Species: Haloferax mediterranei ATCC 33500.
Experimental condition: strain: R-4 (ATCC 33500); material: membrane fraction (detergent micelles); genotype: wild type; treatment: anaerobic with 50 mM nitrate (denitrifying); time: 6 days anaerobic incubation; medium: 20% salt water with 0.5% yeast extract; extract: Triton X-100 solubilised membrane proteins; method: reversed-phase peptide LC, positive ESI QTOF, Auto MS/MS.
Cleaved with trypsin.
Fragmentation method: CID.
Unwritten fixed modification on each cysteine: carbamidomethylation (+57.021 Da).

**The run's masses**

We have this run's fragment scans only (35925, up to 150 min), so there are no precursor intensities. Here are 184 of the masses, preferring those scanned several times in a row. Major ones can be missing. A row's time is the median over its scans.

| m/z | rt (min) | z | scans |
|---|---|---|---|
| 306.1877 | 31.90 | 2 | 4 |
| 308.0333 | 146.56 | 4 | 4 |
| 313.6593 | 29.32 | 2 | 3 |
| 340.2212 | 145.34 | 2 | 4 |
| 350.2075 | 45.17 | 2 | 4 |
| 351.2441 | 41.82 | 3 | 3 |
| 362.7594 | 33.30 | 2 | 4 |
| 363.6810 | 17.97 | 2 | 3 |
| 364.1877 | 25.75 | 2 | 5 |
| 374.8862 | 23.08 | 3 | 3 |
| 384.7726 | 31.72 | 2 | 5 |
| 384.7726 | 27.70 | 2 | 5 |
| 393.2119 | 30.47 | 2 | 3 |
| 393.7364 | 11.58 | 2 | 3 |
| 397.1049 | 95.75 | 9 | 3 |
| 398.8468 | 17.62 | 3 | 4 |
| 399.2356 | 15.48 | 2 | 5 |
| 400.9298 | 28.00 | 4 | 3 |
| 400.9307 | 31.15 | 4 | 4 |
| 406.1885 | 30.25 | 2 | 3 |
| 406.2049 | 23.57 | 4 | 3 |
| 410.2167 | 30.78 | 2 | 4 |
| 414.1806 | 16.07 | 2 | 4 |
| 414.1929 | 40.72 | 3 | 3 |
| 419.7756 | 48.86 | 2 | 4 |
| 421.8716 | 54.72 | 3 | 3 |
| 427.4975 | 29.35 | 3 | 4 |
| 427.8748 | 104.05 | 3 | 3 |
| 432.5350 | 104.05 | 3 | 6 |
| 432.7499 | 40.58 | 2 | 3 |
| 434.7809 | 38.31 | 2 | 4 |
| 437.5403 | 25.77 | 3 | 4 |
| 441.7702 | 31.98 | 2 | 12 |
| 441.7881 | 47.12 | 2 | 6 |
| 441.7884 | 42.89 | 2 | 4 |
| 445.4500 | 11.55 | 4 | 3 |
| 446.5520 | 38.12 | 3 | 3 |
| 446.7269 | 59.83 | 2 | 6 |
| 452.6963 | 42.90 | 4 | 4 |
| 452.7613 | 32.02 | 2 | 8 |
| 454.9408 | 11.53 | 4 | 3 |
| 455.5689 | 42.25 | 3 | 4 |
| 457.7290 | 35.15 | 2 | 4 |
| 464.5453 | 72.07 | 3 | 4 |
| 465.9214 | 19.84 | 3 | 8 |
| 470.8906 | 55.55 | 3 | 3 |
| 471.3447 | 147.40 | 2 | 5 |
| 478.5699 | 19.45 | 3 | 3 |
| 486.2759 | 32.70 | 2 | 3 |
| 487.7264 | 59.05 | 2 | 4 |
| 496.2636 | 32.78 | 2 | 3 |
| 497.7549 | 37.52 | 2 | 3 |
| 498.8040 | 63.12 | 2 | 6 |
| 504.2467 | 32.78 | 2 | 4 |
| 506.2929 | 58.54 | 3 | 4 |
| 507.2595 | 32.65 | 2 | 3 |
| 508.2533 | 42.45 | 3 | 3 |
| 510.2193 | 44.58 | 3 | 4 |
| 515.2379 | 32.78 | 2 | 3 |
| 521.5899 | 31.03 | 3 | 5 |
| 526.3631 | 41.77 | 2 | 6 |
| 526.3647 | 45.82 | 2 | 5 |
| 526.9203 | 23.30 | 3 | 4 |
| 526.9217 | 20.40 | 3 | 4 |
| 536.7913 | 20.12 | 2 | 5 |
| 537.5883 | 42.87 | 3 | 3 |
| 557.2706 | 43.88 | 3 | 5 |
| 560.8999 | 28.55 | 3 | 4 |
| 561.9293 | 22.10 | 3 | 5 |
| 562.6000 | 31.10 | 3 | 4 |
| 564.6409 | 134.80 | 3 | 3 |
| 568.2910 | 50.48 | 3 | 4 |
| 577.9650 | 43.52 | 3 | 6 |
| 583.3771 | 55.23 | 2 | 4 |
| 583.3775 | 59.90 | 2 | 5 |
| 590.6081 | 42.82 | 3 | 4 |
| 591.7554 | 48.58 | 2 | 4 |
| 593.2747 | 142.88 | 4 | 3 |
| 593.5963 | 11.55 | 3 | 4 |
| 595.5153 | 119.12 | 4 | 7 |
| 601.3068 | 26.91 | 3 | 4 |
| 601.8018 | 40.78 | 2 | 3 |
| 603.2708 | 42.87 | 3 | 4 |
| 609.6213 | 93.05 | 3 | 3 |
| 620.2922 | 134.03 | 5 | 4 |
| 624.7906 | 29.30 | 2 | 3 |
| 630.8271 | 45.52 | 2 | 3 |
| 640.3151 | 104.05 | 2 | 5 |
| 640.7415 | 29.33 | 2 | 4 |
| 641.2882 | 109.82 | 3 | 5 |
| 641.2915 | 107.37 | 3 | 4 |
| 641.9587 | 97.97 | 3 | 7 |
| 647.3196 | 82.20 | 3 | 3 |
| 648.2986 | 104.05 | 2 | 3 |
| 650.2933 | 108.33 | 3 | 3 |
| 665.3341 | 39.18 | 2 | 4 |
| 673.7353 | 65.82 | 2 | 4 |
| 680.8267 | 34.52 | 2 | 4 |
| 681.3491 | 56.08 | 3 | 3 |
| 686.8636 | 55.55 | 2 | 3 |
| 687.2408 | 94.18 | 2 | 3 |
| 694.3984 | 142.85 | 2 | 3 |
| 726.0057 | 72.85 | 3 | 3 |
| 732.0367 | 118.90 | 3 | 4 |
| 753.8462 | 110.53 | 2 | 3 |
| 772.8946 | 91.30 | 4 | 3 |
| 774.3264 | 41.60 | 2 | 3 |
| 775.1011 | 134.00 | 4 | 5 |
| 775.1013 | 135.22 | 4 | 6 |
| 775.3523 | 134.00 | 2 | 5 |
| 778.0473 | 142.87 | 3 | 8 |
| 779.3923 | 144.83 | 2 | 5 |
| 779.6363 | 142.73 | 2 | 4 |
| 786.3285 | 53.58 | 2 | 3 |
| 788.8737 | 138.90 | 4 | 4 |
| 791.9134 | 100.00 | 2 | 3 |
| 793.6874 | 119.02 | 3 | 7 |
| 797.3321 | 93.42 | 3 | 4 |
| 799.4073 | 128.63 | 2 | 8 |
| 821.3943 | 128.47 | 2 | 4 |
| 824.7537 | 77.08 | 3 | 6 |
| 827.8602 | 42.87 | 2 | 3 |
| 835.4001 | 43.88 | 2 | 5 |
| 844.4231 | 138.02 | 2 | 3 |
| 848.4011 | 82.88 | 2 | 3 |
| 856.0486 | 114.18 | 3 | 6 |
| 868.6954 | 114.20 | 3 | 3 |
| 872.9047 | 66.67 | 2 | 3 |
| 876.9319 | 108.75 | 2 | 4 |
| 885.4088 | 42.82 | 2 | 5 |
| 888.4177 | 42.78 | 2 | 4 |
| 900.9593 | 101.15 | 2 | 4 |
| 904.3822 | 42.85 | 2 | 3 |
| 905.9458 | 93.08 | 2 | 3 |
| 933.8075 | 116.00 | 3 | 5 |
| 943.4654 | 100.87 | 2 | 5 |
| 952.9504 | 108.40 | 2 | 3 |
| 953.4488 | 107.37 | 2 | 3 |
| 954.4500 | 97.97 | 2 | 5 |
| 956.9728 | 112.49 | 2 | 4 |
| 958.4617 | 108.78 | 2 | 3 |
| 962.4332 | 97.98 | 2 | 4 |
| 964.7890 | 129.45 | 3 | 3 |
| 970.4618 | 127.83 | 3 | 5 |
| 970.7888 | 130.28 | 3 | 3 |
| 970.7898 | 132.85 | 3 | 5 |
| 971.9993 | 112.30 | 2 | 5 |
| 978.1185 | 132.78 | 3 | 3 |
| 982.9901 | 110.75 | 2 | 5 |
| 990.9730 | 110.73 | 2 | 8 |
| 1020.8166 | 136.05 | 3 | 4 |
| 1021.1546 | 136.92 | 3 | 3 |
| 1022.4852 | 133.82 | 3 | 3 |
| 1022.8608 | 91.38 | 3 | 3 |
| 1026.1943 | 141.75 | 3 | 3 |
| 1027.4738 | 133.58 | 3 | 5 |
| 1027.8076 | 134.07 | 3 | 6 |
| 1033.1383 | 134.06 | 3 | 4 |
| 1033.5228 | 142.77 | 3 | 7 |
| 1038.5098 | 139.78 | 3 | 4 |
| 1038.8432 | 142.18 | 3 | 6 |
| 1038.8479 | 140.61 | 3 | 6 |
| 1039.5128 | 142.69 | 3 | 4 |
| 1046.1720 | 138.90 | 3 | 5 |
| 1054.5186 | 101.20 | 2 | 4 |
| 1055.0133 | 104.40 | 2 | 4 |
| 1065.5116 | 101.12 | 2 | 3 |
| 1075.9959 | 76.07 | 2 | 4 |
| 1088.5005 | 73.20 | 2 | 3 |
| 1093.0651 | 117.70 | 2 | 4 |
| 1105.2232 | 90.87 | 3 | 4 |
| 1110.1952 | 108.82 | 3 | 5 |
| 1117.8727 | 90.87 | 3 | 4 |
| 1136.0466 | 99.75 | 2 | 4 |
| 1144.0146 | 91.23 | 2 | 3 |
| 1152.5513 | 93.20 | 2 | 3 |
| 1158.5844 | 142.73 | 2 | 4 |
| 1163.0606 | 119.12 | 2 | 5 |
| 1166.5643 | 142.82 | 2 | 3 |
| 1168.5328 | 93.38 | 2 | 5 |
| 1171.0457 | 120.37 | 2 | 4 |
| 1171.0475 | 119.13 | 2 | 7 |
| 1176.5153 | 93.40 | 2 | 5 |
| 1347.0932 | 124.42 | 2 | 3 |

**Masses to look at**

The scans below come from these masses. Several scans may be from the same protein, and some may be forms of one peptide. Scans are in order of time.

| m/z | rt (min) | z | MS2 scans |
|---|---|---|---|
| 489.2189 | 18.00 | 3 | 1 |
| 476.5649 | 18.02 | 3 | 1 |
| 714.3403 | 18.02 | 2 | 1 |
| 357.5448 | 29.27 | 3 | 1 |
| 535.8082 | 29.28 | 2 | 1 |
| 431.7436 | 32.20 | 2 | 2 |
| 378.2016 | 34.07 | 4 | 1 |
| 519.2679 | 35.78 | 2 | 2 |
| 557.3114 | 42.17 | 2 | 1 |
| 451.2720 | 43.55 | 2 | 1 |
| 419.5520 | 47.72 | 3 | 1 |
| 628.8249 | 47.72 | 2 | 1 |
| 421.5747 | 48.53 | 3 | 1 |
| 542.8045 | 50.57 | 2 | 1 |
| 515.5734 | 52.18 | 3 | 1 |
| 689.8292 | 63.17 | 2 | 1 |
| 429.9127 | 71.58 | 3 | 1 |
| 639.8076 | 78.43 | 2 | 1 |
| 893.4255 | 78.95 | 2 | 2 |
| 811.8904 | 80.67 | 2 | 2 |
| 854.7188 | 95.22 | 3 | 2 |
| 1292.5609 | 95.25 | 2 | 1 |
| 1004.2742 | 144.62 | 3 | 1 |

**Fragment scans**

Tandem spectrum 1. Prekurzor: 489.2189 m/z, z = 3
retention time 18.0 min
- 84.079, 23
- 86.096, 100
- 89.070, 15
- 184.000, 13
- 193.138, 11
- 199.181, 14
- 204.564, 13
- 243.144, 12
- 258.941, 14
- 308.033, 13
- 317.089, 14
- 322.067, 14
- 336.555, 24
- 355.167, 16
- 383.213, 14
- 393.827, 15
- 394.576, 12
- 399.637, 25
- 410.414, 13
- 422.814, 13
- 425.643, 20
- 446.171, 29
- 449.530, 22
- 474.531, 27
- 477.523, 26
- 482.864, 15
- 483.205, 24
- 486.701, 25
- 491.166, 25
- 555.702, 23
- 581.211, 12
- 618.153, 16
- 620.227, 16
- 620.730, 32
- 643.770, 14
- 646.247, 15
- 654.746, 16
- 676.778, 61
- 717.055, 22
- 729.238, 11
Matches: no confident match

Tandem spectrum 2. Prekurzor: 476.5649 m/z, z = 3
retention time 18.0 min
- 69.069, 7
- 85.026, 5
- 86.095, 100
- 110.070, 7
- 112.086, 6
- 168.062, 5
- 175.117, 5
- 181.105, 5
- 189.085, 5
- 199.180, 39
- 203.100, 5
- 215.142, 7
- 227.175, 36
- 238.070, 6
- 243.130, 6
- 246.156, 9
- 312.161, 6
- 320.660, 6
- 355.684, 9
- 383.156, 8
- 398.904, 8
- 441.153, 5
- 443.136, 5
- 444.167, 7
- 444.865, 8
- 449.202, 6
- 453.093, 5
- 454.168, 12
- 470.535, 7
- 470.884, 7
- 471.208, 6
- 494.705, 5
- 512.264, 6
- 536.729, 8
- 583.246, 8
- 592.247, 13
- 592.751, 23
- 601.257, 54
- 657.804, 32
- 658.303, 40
Matches:
1. ILEDSTEQEHAR	0.99
Protein: Probable respiratory nitrate reductase subunit cytochrome b-561 (narC, I3R9N1)
Peak labels: immonium L/I = 86.095, immonium H = 110.070, immonium R-NH3 = 112.086, y1 = 175.117, internal ST = 189.085, a2 = 199.180, b2 = 227.175, y2 = 246.156, y5^2 = 320.660, precursor-NH3^3 = 470.884, y4 = 512.264, y9^2 = 536.729, b10-NH3^2 = 583.246, y10-H2O^2 = 592.247, y10-NH3^2 = 592.751, y10^2 = 601.257, y11^2 = 657.804, y11^2 M+1 = 658.303

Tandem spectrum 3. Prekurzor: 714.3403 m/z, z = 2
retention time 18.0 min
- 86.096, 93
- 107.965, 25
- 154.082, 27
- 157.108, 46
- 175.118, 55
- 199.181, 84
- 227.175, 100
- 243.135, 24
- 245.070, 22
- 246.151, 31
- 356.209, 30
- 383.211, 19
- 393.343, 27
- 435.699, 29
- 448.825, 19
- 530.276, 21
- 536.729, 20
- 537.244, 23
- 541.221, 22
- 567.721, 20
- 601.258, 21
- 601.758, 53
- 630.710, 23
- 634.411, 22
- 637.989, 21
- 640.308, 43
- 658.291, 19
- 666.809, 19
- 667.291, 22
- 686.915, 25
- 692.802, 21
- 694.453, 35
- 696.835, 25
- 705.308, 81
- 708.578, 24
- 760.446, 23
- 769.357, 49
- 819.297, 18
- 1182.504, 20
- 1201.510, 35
Same neutral mass as scan 2, in a different charge state and at about the same time. The peaks in common include scan 2's b2, y1, y2, y9^2 and y10^2.
Matches:
1. ILEDSTEQEHAR	0.99
Protein: Probable respiratory nitrate reductase subunit cytochrome b-561 (narC, I3R9N1)
Peak labels: immonium L/I = 86.096, y1-H2O = 157.108, y1 = 175.118, a2 = 199.181, b2 = 227.175, y2 = 246.151, b3 = 356.209, y3 = 383.211, y7^2 = 435.699, y9^2 = 536.729, y10^2 = 601.258, y5 = 640.308, y6 = 769.357, b10 = 1182.504, y10 = 1201.510

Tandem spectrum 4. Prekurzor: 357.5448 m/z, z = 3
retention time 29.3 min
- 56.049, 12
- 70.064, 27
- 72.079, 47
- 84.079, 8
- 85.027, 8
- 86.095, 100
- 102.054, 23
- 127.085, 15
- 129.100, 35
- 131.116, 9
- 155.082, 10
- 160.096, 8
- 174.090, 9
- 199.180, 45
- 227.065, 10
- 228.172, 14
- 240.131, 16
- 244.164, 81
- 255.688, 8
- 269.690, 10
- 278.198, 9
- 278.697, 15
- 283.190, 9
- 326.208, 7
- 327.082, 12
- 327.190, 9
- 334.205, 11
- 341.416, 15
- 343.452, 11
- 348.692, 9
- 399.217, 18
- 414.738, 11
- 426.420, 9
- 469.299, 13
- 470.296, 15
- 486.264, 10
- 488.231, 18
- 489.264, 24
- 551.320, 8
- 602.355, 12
Matches:
1. VKELLEDPK	0.90
Protein: 2-oxo acid dehydrogenase subunit E2 (pdhC, I3R8Q8)
Peak labels: immonium P = 70.064, immonium V = 72.079, immonium L/I = 86.095, immonium E = 102.054, b2 = 228.172, y2 = 244.164, b5-H2O^2 = 283.190, b4 = 470.296, y4 = 488.231

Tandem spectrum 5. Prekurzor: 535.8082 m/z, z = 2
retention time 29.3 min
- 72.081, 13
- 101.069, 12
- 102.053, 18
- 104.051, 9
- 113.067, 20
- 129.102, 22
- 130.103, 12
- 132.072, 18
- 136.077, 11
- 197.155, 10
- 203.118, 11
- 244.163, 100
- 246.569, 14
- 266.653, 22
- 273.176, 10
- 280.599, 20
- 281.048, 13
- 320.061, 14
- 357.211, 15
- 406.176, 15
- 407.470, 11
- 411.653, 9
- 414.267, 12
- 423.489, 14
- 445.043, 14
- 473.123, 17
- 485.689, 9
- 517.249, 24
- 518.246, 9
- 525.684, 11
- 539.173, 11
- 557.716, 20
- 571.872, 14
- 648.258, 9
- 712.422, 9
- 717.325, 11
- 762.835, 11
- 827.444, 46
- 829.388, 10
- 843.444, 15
Matches:
1. VKELLEDPK	0.98
Protein: 2-oxo acid dehydrogenase subunit E2 (pdhC, I3R8Q8)
Peak labels: immonium V = 72.081, immonium E = 102.053, y1-H2O = 129.102, y2 = 244.163, b3 = 357.211, b6 = 712.422, b7 = 827.444, y7 = 843.444

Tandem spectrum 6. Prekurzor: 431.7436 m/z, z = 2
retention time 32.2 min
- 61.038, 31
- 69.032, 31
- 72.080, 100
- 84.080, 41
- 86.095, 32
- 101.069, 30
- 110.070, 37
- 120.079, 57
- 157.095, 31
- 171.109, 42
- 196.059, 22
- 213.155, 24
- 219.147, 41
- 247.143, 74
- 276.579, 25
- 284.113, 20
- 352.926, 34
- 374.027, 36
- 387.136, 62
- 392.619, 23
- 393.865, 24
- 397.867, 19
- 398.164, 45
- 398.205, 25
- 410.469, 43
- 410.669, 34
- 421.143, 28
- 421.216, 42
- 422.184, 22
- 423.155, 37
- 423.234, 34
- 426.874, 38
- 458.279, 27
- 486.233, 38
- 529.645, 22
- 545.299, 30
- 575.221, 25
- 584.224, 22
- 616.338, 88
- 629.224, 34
Matches:
1. VFASPSVR	0.90
Protein: 2-oxo acid dehydrogenase subunit E2 (pdhC, I3R8Q8)
Peak labels: immonium V = 72.080, immonium F = 120.079, a2 = 219.147, b2 = 247.143, precursor-NH3^2 = 423.234, y4 = 458.279, y5 = 545.299, y6 = 616.338

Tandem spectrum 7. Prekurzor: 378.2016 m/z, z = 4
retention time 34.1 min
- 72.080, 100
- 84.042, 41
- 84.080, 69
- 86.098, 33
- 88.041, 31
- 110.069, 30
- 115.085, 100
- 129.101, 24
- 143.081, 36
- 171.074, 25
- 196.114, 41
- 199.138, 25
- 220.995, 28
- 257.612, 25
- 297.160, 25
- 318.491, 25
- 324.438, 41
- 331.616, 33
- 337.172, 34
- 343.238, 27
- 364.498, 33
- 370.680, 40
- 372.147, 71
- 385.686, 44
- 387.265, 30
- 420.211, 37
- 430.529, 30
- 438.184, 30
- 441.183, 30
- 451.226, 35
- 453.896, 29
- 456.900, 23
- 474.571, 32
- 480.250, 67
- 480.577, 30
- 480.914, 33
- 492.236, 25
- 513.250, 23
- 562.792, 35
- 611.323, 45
Matches:
1. AADKVDAVEEHLGR	0.90
Protein: MTH1187 family thiamine-binding protein (HFX_2598, I3R7R6)
Peak labels: immonium V = 72.080, immonium K-NH3 = 84.080, immonium L/I = 86.098, immonium H = 110.069, a2 = 115.085, b2 = 143.081, y5-H2O^2 = 297.160, y6^2 = 370.680, y13^3 = 480.250, y9^2 = 513.250, y10^2 = 562.792, y5 = 611.323

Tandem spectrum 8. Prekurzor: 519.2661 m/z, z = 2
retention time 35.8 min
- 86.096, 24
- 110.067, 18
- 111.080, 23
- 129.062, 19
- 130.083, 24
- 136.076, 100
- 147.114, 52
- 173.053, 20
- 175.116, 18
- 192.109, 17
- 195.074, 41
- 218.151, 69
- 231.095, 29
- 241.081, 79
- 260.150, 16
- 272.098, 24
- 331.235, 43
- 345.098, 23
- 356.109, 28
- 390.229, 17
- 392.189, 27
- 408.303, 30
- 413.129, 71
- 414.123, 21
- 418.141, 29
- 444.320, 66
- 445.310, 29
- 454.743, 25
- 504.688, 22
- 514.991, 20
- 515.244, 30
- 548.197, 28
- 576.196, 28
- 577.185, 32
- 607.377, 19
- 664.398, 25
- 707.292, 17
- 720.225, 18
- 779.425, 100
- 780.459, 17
Matches:
1. EEDGYIIAK	0.90
Protein: Thioredoxin reductase (trxB, I3R3N7)
Peak labels: immonium L/I = 86.096, immonium Y = 136.076, y1 = 147.114, y2 = 218.151, a2 = 231.095, b2-H2O = 241.081, y3 = 331.235, b3-H2O = 356.109, b4-H2O = 413.129, y4 = 444.320, y8^2 = 454.743, b5-H2O = 576.196, y5 = 607.377, y6 = 664.398, b6 = 707.292, y7 = 779.425

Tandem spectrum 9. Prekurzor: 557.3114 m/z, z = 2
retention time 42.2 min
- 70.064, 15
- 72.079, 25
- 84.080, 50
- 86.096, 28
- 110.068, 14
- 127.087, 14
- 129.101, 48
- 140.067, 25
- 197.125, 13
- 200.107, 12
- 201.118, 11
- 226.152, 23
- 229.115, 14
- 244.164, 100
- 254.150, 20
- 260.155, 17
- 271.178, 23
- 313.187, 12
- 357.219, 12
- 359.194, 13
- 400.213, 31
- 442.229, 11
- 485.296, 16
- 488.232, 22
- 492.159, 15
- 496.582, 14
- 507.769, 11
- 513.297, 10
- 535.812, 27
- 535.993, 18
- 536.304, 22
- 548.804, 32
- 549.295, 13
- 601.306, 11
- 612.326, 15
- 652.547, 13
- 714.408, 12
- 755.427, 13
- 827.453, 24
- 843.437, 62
Relative to scan 4, the neutral mass is about 43.00 Da heavier. Recurring here: scan 4's y2 and y4. Moved by the same mass: that scan's b4 to 513.297.
Matches:
1. VK(+43.01)ELLEDPK	0.80
2. (+43.01)-VKELLEDPK	0.05
Protein: 2-oxo acid dehydrogenase subunit E2 (pdhC, I3R8Q8)
Peak labels under the best match: immonium P = 70.064, immonium V = 72.079, immonium K-NH3 = 84.080, immonium L/I = 86.096, y1-H2O = 129.101, y2-H2O = 226.152, y2 = 244.164, b2-NH3 = 254.150, b2 = 271.178, y3 = 359.194, b3 = 400.213, y4 = 488.232, y8^2 = 507.769, b4 = 513.297, precursor-NH3^2 = 548.804, y5 = 601.306, y6 = 714.408, b6 = 755.427, y7 = 843.437

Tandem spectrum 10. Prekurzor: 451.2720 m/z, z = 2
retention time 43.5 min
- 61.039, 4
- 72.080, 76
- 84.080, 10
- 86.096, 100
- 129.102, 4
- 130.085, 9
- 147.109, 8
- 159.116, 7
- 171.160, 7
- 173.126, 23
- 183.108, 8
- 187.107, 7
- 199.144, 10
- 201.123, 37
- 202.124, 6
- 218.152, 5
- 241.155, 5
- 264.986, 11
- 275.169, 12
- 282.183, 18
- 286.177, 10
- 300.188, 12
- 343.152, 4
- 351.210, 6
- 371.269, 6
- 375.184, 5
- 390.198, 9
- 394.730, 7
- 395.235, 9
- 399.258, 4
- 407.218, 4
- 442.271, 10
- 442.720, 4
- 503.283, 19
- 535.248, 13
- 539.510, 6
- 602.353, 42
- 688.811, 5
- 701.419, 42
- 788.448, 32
Matches:
1. LSVVIDGAK	0.99
Protein: Type IV pilin (HFX_2456, I3R7D1)
Peak labels: immonium V = 72.080, immonium K-NH3 = 84.080, immonium L/I = 86.096, y1-H2O = 129.102, y1-NH3 = 130.085, a2 = 173.126, internal SV = 187.107, internal VV = 199.144, b2 = 201.123, y2 = 218.152, y3 = 275.169, b3-H2O = 282.183, internal SVV = 286.177, b3 = 300.188, y7^2 = 351.210, y4 = 390.198, y8^2 = 394.730, b4 = 399.258, precursor-H2O^2 = 442.271, y5 = 503.283, y6 = 602.353, y7 = 701.419, y8 = 788.448

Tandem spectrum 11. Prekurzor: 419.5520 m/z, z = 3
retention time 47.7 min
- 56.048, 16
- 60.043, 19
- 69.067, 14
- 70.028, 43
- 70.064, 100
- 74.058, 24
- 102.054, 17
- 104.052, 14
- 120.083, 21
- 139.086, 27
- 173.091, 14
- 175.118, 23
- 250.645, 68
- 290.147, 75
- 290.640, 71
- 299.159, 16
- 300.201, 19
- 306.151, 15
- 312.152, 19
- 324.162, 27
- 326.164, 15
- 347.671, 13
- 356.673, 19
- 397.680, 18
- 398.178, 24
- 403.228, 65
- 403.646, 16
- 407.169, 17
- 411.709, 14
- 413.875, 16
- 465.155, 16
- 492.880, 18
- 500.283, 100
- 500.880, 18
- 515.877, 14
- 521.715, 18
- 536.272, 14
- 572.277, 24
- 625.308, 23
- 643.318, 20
Matches:
1. SVHFTANPLDR	0.99
Protein: Probable respiratory nitrate reductase subunit cytochrome b-561 (narC, I3R9N1)
Peak labels: immonium P = 70.064, immonium F = 120.083, internal TA = 173.091, y1 = 175.118, y4^2 = 250.645, y2 = 290.147, y5-NH3^2 = 299.159, b3-H2O = 306.151, b3 = 324.162, y3 = 403.228, precursor-NH3^3 = 413.875, y4 = 500.283, b5 = 572.277, b6-H2O = 625.308, b6 = 643.318

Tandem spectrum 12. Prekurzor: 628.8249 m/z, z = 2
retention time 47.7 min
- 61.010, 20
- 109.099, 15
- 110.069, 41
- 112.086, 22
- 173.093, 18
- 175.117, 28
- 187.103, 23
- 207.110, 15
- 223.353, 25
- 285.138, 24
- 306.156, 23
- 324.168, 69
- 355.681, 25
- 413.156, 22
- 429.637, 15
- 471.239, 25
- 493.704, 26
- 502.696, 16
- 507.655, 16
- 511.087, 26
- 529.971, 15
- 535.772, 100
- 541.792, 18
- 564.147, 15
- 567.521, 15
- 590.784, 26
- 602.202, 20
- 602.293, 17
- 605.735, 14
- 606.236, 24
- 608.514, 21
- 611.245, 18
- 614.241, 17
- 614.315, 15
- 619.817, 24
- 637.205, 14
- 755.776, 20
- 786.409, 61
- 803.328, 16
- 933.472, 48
Matches:
1. SVHFTANPLDR	0.99
Protein: Probable respiratory nitrate reductase subunit cytochrome b-561 (narC, I3R9N1)
Peak labels: immonium H = 110.069, immonium R-NH3 = 112.086, internal TA = 173.093, y1 = 175.117, b3-H2O = 306.156, b3 = 324.168, b4 = 471.239, y9^2 = 535.772, y5 = 614.315, precursor-H2O^2 = 619.817, y7 = 786.409, y8 = 933.472

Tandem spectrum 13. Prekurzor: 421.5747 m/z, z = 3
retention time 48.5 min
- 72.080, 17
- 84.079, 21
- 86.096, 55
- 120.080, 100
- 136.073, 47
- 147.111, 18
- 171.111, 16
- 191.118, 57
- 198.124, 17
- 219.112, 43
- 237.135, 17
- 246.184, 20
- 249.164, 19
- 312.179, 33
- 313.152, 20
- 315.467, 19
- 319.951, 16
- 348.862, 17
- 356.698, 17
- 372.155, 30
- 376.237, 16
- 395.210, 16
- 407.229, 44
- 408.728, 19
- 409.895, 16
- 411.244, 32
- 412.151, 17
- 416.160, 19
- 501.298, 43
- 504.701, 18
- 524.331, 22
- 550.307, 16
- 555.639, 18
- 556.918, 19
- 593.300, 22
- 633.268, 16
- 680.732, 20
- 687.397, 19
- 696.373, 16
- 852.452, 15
Matches:
1. (+43.01)-FASKVYLVHR	0.55
2. FASK(+43.01)VYLVHR	0.30
Protein: Thioredoxin reductase (trxB, I3R3N7)
Peak labels under the best match: immonium V = 72.080, immonium K-NH3 = 84.079, immonium L/I = 86.096, immonium F = 120.080, immonium Y = 136.073, y2 = 312.179, y3 = 411.244, y8^2 = 501.298, y4 = 524.331, y5 = 687.397, b7 = 852.452

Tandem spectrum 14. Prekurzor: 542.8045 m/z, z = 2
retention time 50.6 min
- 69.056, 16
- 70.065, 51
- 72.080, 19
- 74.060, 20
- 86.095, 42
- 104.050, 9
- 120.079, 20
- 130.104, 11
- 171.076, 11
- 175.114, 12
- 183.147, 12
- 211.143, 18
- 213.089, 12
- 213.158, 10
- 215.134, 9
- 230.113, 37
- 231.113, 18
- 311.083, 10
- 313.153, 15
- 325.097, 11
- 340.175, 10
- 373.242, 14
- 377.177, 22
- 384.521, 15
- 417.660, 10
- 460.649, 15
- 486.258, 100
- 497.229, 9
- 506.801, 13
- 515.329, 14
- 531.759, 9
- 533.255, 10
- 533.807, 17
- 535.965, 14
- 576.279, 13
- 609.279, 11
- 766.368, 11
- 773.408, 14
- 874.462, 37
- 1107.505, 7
Matches:
1. IPTEELGLGR	0.90
Protein: DUF2110 family protein (HFX_1188, I3R3U1)
Peak labels: immonium P = 70.065, immonium T = 74.060, immonium L/I = 86.095, a2 = 183.147, b2 = 211.143, y9^2 = 486.258, y5 = 515.329, y7 = 773.408, y8 = 874.462

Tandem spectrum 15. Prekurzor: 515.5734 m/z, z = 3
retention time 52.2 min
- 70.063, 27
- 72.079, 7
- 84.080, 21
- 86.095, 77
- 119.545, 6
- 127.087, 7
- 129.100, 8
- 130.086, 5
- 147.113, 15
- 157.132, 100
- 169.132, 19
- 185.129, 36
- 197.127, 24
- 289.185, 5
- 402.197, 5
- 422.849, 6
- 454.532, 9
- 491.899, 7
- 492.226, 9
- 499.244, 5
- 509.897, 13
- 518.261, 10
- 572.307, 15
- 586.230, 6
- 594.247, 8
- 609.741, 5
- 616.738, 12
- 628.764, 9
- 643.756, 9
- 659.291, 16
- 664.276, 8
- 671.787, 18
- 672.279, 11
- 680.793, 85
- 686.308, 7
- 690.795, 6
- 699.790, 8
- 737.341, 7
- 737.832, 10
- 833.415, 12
Matches: unknown

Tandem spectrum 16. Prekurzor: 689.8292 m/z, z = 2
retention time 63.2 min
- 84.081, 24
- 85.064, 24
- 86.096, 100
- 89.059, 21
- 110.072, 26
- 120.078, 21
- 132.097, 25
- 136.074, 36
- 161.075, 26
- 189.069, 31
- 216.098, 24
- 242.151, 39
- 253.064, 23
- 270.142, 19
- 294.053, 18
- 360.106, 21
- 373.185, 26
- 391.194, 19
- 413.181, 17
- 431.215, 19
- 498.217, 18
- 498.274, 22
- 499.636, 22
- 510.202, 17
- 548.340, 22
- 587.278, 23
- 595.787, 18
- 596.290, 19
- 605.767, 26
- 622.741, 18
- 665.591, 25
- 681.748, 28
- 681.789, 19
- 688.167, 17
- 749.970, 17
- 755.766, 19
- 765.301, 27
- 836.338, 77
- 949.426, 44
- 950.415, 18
Matches:
1. GMLQLADEMNEK	0.90
Protein: 2-oxo acid dehydrogenase subunit E2 (pdhC, I3R8Q8)
Peak labels: immonium K-NH3 = 84.081, immonium L/I = 86.096, a2 = 161.075, b2 = 189.069, internal MLQ = 373.185, b4-NH3 = 413.181, y10-NH3^2 = 587.278, y10^2 = 595.787, y10^2 M+1 = 596.290, y6 = 765.301, y7 = 836.338, y8 = 949.426

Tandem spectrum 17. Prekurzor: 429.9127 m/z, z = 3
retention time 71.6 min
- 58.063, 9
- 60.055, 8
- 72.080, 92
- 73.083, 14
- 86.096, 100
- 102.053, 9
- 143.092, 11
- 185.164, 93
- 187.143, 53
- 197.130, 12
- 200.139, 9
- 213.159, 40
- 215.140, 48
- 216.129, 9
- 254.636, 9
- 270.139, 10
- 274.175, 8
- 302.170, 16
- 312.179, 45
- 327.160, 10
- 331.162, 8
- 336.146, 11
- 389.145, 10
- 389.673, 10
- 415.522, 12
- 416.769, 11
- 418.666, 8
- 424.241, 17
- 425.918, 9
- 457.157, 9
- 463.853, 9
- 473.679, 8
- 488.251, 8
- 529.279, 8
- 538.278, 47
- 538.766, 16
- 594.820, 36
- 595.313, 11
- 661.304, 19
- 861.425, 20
Matches:
1. VLTLSLSFDHR	0.90
Protein: 2-oxo acid dehydrogenase subunit E2 (pdhC, I3R8Q8)
Peak labels: immonium V = 72.080, immonium V M+1 = 73.083, immonium L/I = 86.096, a2 = 185.164, internal LT-CO = 187.143, internal LT-H2O = 197.130, b2 = 213.159, internal LT = 215.140, internal TLS = 302.170, y2 = 312.179, y5^2 = 331.162, y9-H2O^2 = 529.279, y9^2 = 538.278, y10^2 = 594.820, y5 = 661.304, y7 = 861.425

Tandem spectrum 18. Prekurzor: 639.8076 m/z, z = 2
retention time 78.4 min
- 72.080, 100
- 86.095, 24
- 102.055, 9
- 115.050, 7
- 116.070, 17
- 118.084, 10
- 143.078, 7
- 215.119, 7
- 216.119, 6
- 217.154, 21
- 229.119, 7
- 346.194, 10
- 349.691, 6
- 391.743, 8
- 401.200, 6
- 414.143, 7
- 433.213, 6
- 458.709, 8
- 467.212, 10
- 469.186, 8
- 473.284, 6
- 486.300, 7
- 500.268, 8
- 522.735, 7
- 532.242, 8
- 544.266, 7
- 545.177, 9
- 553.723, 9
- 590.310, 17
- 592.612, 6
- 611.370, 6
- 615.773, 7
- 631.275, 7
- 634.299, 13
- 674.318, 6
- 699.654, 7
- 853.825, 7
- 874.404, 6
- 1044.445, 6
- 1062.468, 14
Matches:
1. EMNGMVGTIEVV	0.65
Protein: Copper-binding plastocyanin like protein (pcy, I3R9L7), if the peptide is right
Peak labels: immonium V = 72.080, immonium L/I = 86.095, a1 = 102.055, y1 = 118.084, y2 = 217.154, internal EV = 229.119, y3 = 346.194, internal GTIE = 401.200, b4-H2O = 414.143, b5-H2O = 545.177, b10-H2O = 1044.445, b10 = 1062.468

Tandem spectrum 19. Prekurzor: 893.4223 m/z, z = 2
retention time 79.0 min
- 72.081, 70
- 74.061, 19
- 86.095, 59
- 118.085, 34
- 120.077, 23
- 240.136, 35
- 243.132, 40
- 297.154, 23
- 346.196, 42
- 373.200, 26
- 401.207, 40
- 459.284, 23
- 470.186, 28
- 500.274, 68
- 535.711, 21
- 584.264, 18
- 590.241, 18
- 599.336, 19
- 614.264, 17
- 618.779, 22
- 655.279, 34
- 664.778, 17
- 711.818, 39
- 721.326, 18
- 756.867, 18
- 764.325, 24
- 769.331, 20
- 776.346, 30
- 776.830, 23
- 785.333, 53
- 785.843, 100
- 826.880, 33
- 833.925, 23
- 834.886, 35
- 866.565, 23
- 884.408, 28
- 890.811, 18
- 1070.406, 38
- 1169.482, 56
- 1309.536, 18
Matches:
1. CIPHEMNGMVGTIEVV	0.99
Protein: Copper-binding plastocyanin like protein (pcy, I3R9L7)
Peak labels: immonium V = 72.081, immonium T = 74.061, immonium L/I = 86.095, y1 = 118.085, internal IE = 243.132, y3 = 346.196, y4 = 459.284, b8^2 = 470.186, b9^2 = 535.711, y6-H2O = 599.336, b12-H2O^2 = 655.279, b13-H2O^2 = 711.818, y14^2 = 756.867, b14-H2O^2 = 776.346, b14-NH3^2 = 776.830, b14^2 = 785.333, b15^2 = 834.886, precursor-H2O^2 = 884.408, b9 = 1070.406, b10 = 1169.482, b12-H2O = 1309.536

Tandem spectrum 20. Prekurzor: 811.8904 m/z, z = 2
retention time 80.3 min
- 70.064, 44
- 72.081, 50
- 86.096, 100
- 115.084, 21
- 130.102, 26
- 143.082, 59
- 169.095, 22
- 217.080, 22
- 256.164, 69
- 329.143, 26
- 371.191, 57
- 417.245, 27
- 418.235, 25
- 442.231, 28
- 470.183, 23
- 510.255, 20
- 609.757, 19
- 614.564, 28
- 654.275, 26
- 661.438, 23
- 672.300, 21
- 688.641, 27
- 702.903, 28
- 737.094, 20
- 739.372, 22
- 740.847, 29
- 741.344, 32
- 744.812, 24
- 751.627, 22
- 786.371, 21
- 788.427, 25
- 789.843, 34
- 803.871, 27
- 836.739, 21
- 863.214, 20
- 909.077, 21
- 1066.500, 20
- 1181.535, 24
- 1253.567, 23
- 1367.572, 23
Matches:
1. AALDADDYLEELER	0.90
Protein: Thioredoxin reductase (trxB, I3R3N7)
Peak labels: immonium L/I = 86.096, b2 = 143.082, b3 = 256.164, b4 = 371.191, y3 = 417.245, b5 = 442.231, b7-H2O = 654.275, y12^2 = 740.847, y12^2 M+1 = 741.344, y6 = 788.427, y8 = 1066.500, y9 = 1181.535, y11 = 1367.572

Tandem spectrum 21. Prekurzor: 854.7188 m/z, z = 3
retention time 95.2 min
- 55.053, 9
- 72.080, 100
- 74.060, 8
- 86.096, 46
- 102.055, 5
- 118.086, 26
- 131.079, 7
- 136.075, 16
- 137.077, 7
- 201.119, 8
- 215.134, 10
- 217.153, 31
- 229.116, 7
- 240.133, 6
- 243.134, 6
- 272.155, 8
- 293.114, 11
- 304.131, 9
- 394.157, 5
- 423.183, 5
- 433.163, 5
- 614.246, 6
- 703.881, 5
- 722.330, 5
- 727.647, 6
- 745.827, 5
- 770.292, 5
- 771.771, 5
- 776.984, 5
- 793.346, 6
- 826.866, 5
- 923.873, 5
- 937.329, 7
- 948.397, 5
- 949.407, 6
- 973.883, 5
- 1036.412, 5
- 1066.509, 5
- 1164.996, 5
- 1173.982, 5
Matches:
1. GTYEYYCIPHEMNGMVGTIEVV	0.60
Protein: Copper-binding plastocyanin like protein (pcy, I3R9L7), if the peptide is right
Peak labels: immonium V = 72.080, immonium T = 74.060, immonium L/I = 86.096, immonium E = 102.055, y1 = 118.086, a2 = 131.079, immonium Y = 136.075, y2 = 217.153, internal EV = 229.116, internal IE = 243.134, internal YE = 293.114, b3-H2O = 304.131, internal TYE = 394.157, b5 = 614.246, b15^2 = 923.873, b7 = 937.329, b20-NH3^2 = 1164.996

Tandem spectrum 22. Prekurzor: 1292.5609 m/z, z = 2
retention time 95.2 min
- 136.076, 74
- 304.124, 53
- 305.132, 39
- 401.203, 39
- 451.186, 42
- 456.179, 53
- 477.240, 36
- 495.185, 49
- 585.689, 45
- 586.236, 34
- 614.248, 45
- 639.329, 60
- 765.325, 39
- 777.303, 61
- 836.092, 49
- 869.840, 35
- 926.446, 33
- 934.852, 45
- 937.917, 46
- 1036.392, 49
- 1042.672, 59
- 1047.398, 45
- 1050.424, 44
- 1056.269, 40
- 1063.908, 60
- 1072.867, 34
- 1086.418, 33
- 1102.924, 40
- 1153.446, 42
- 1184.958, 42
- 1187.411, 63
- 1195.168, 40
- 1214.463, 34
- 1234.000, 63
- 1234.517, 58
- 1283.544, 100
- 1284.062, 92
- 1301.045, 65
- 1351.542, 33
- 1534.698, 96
Matches:
1. GTYEYYCIPHEMNGMVGTIEVV with a sodium ion in place of a proton (+21.982 Da) (unlocalised)	0.40
Protein: Copper-binding plastocyanin like protein (pcy, I3R9L7), if the peptide is right
Peak labels: immonium Y = 136.076, b3-H2O = 304.124, b4 = 451.186, b5 = 614.248, y6 = 639.329, b6 = 777.303, y9 = 926.446, b8 = 1050.424, b21^2 = 1234.000, precursor-H2O^2 = 1283.544, precursor-NH3^2 = 1284.062, y14 = 1534.698

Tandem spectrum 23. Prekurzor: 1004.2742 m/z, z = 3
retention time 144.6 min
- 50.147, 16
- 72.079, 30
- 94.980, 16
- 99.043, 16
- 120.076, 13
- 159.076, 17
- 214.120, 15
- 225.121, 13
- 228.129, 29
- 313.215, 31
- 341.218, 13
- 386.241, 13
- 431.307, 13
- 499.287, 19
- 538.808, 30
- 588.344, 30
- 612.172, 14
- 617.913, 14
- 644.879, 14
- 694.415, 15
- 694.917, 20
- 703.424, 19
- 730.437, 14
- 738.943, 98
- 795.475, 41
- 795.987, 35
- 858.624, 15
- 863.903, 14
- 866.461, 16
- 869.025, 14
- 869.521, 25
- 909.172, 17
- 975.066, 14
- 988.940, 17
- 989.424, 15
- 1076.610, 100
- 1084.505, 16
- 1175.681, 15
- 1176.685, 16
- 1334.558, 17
Matches:
1. ALGVGTGVINPILTVALFVVPIGSGLLTYR	0.60
Protein: Probable respiratory nitrate reductase subunit cytochrome b-561 (narC, I3R9N1), if the peptide is right
Peak labels: immonium V = 72.079, internal GVG = 214.120, b4 = 341.218, b6 = 499.287, y10^2 = 538.808, y11^2 = 588.344, y10 = 1076.610, y11 = 1175.681, y11 M+1 = 1176.685

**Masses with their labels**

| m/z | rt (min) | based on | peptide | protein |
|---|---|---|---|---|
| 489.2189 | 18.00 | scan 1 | not assigned | - |
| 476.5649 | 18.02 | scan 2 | ILEDSTEQEHAR | narC |
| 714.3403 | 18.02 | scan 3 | ILEDSTEQEHAR | narC |
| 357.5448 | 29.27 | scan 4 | VKELLEDPK | pdhC |
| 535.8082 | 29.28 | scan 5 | VKELLEDPK | pdhC |
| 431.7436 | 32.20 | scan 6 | VFASPSVR | pdhC |
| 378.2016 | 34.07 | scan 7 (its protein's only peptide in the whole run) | AADKVDAVEEHLGR | MTH1187 family thiamine-binding protein (I3R7R6) (rests on one peptide) |
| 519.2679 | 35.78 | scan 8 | EEDGYIIAK | trxB |
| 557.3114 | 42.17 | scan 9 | VK(+43.01)ELLEDPK (site uncertain) | pdhC |
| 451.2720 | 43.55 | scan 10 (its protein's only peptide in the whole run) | LSVVIDGAK | Type IV pilin (I3R7D1) (rests on one peptide) |
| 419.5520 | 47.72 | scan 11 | SVHFTANPLDR | narC |
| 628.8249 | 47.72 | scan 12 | SVHFTANPLDR | narC |
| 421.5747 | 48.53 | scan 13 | (+43.01)-FASKVYLVHR (site uncertain) | trxB |
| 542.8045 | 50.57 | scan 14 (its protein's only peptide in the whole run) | IPTEELGLGR | DUF2110 family protein (I3R3U1) (rests on one peptide) |
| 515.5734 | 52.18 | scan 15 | not assigned | - |
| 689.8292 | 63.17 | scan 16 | GMLQLADEMNEK | pdhC |
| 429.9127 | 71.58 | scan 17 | VLTLSLSFDHR | pdhC |
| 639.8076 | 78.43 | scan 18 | EMNGMVGTIEVV (uncertain) | pcy, if the peptide is right |
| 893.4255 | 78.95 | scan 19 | CIPHEMNGMVGTIEVV | pcy |
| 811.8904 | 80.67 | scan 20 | AALDADDYLEELER | trxB |
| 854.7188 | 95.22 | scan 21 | GTYEYYCIPHEMNGMVGTIEVV (uncertain) | pcy, if the peptide is right |
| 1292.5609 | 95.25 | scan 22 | GTYEYYCIPHEMNGMVGTIEVV with a sodium ion in place of a proton (+21.982 Da) (unlocalised) (only a guess) | pcy, if the peptide is right |
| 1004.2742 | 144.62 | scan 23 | ALGVGTGVINPILTVALFVVPIGSGLLTYR (uncertain) | narC, if the peptide is right |

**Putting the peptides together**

- Scans 2, 3, 11 and 12: 2 peptides of Probable respiratory nitrate reductase subunit cytochrome b-561 (narC, I3R9N1). These scans cover residues 393-403 and 462-473 of its 485 residues. Scan 23 may belong here too.
- Scans 4, 5, 6, 9, 16 and 17: 4 peptides of 2-oxo acid dehydrogenase subunit E2 (pdhC, I3R8Q8). These scans cover residues 113-120, 387-398, 463-473 and 487-495 of its 500 residues.
- Scans 8, 13 and 20: 3 peptides of Thioredoxin reductase (trxB, I3R3N7). These scans cover residues 174-183, 278-286 and 325-338 of its 349 residues.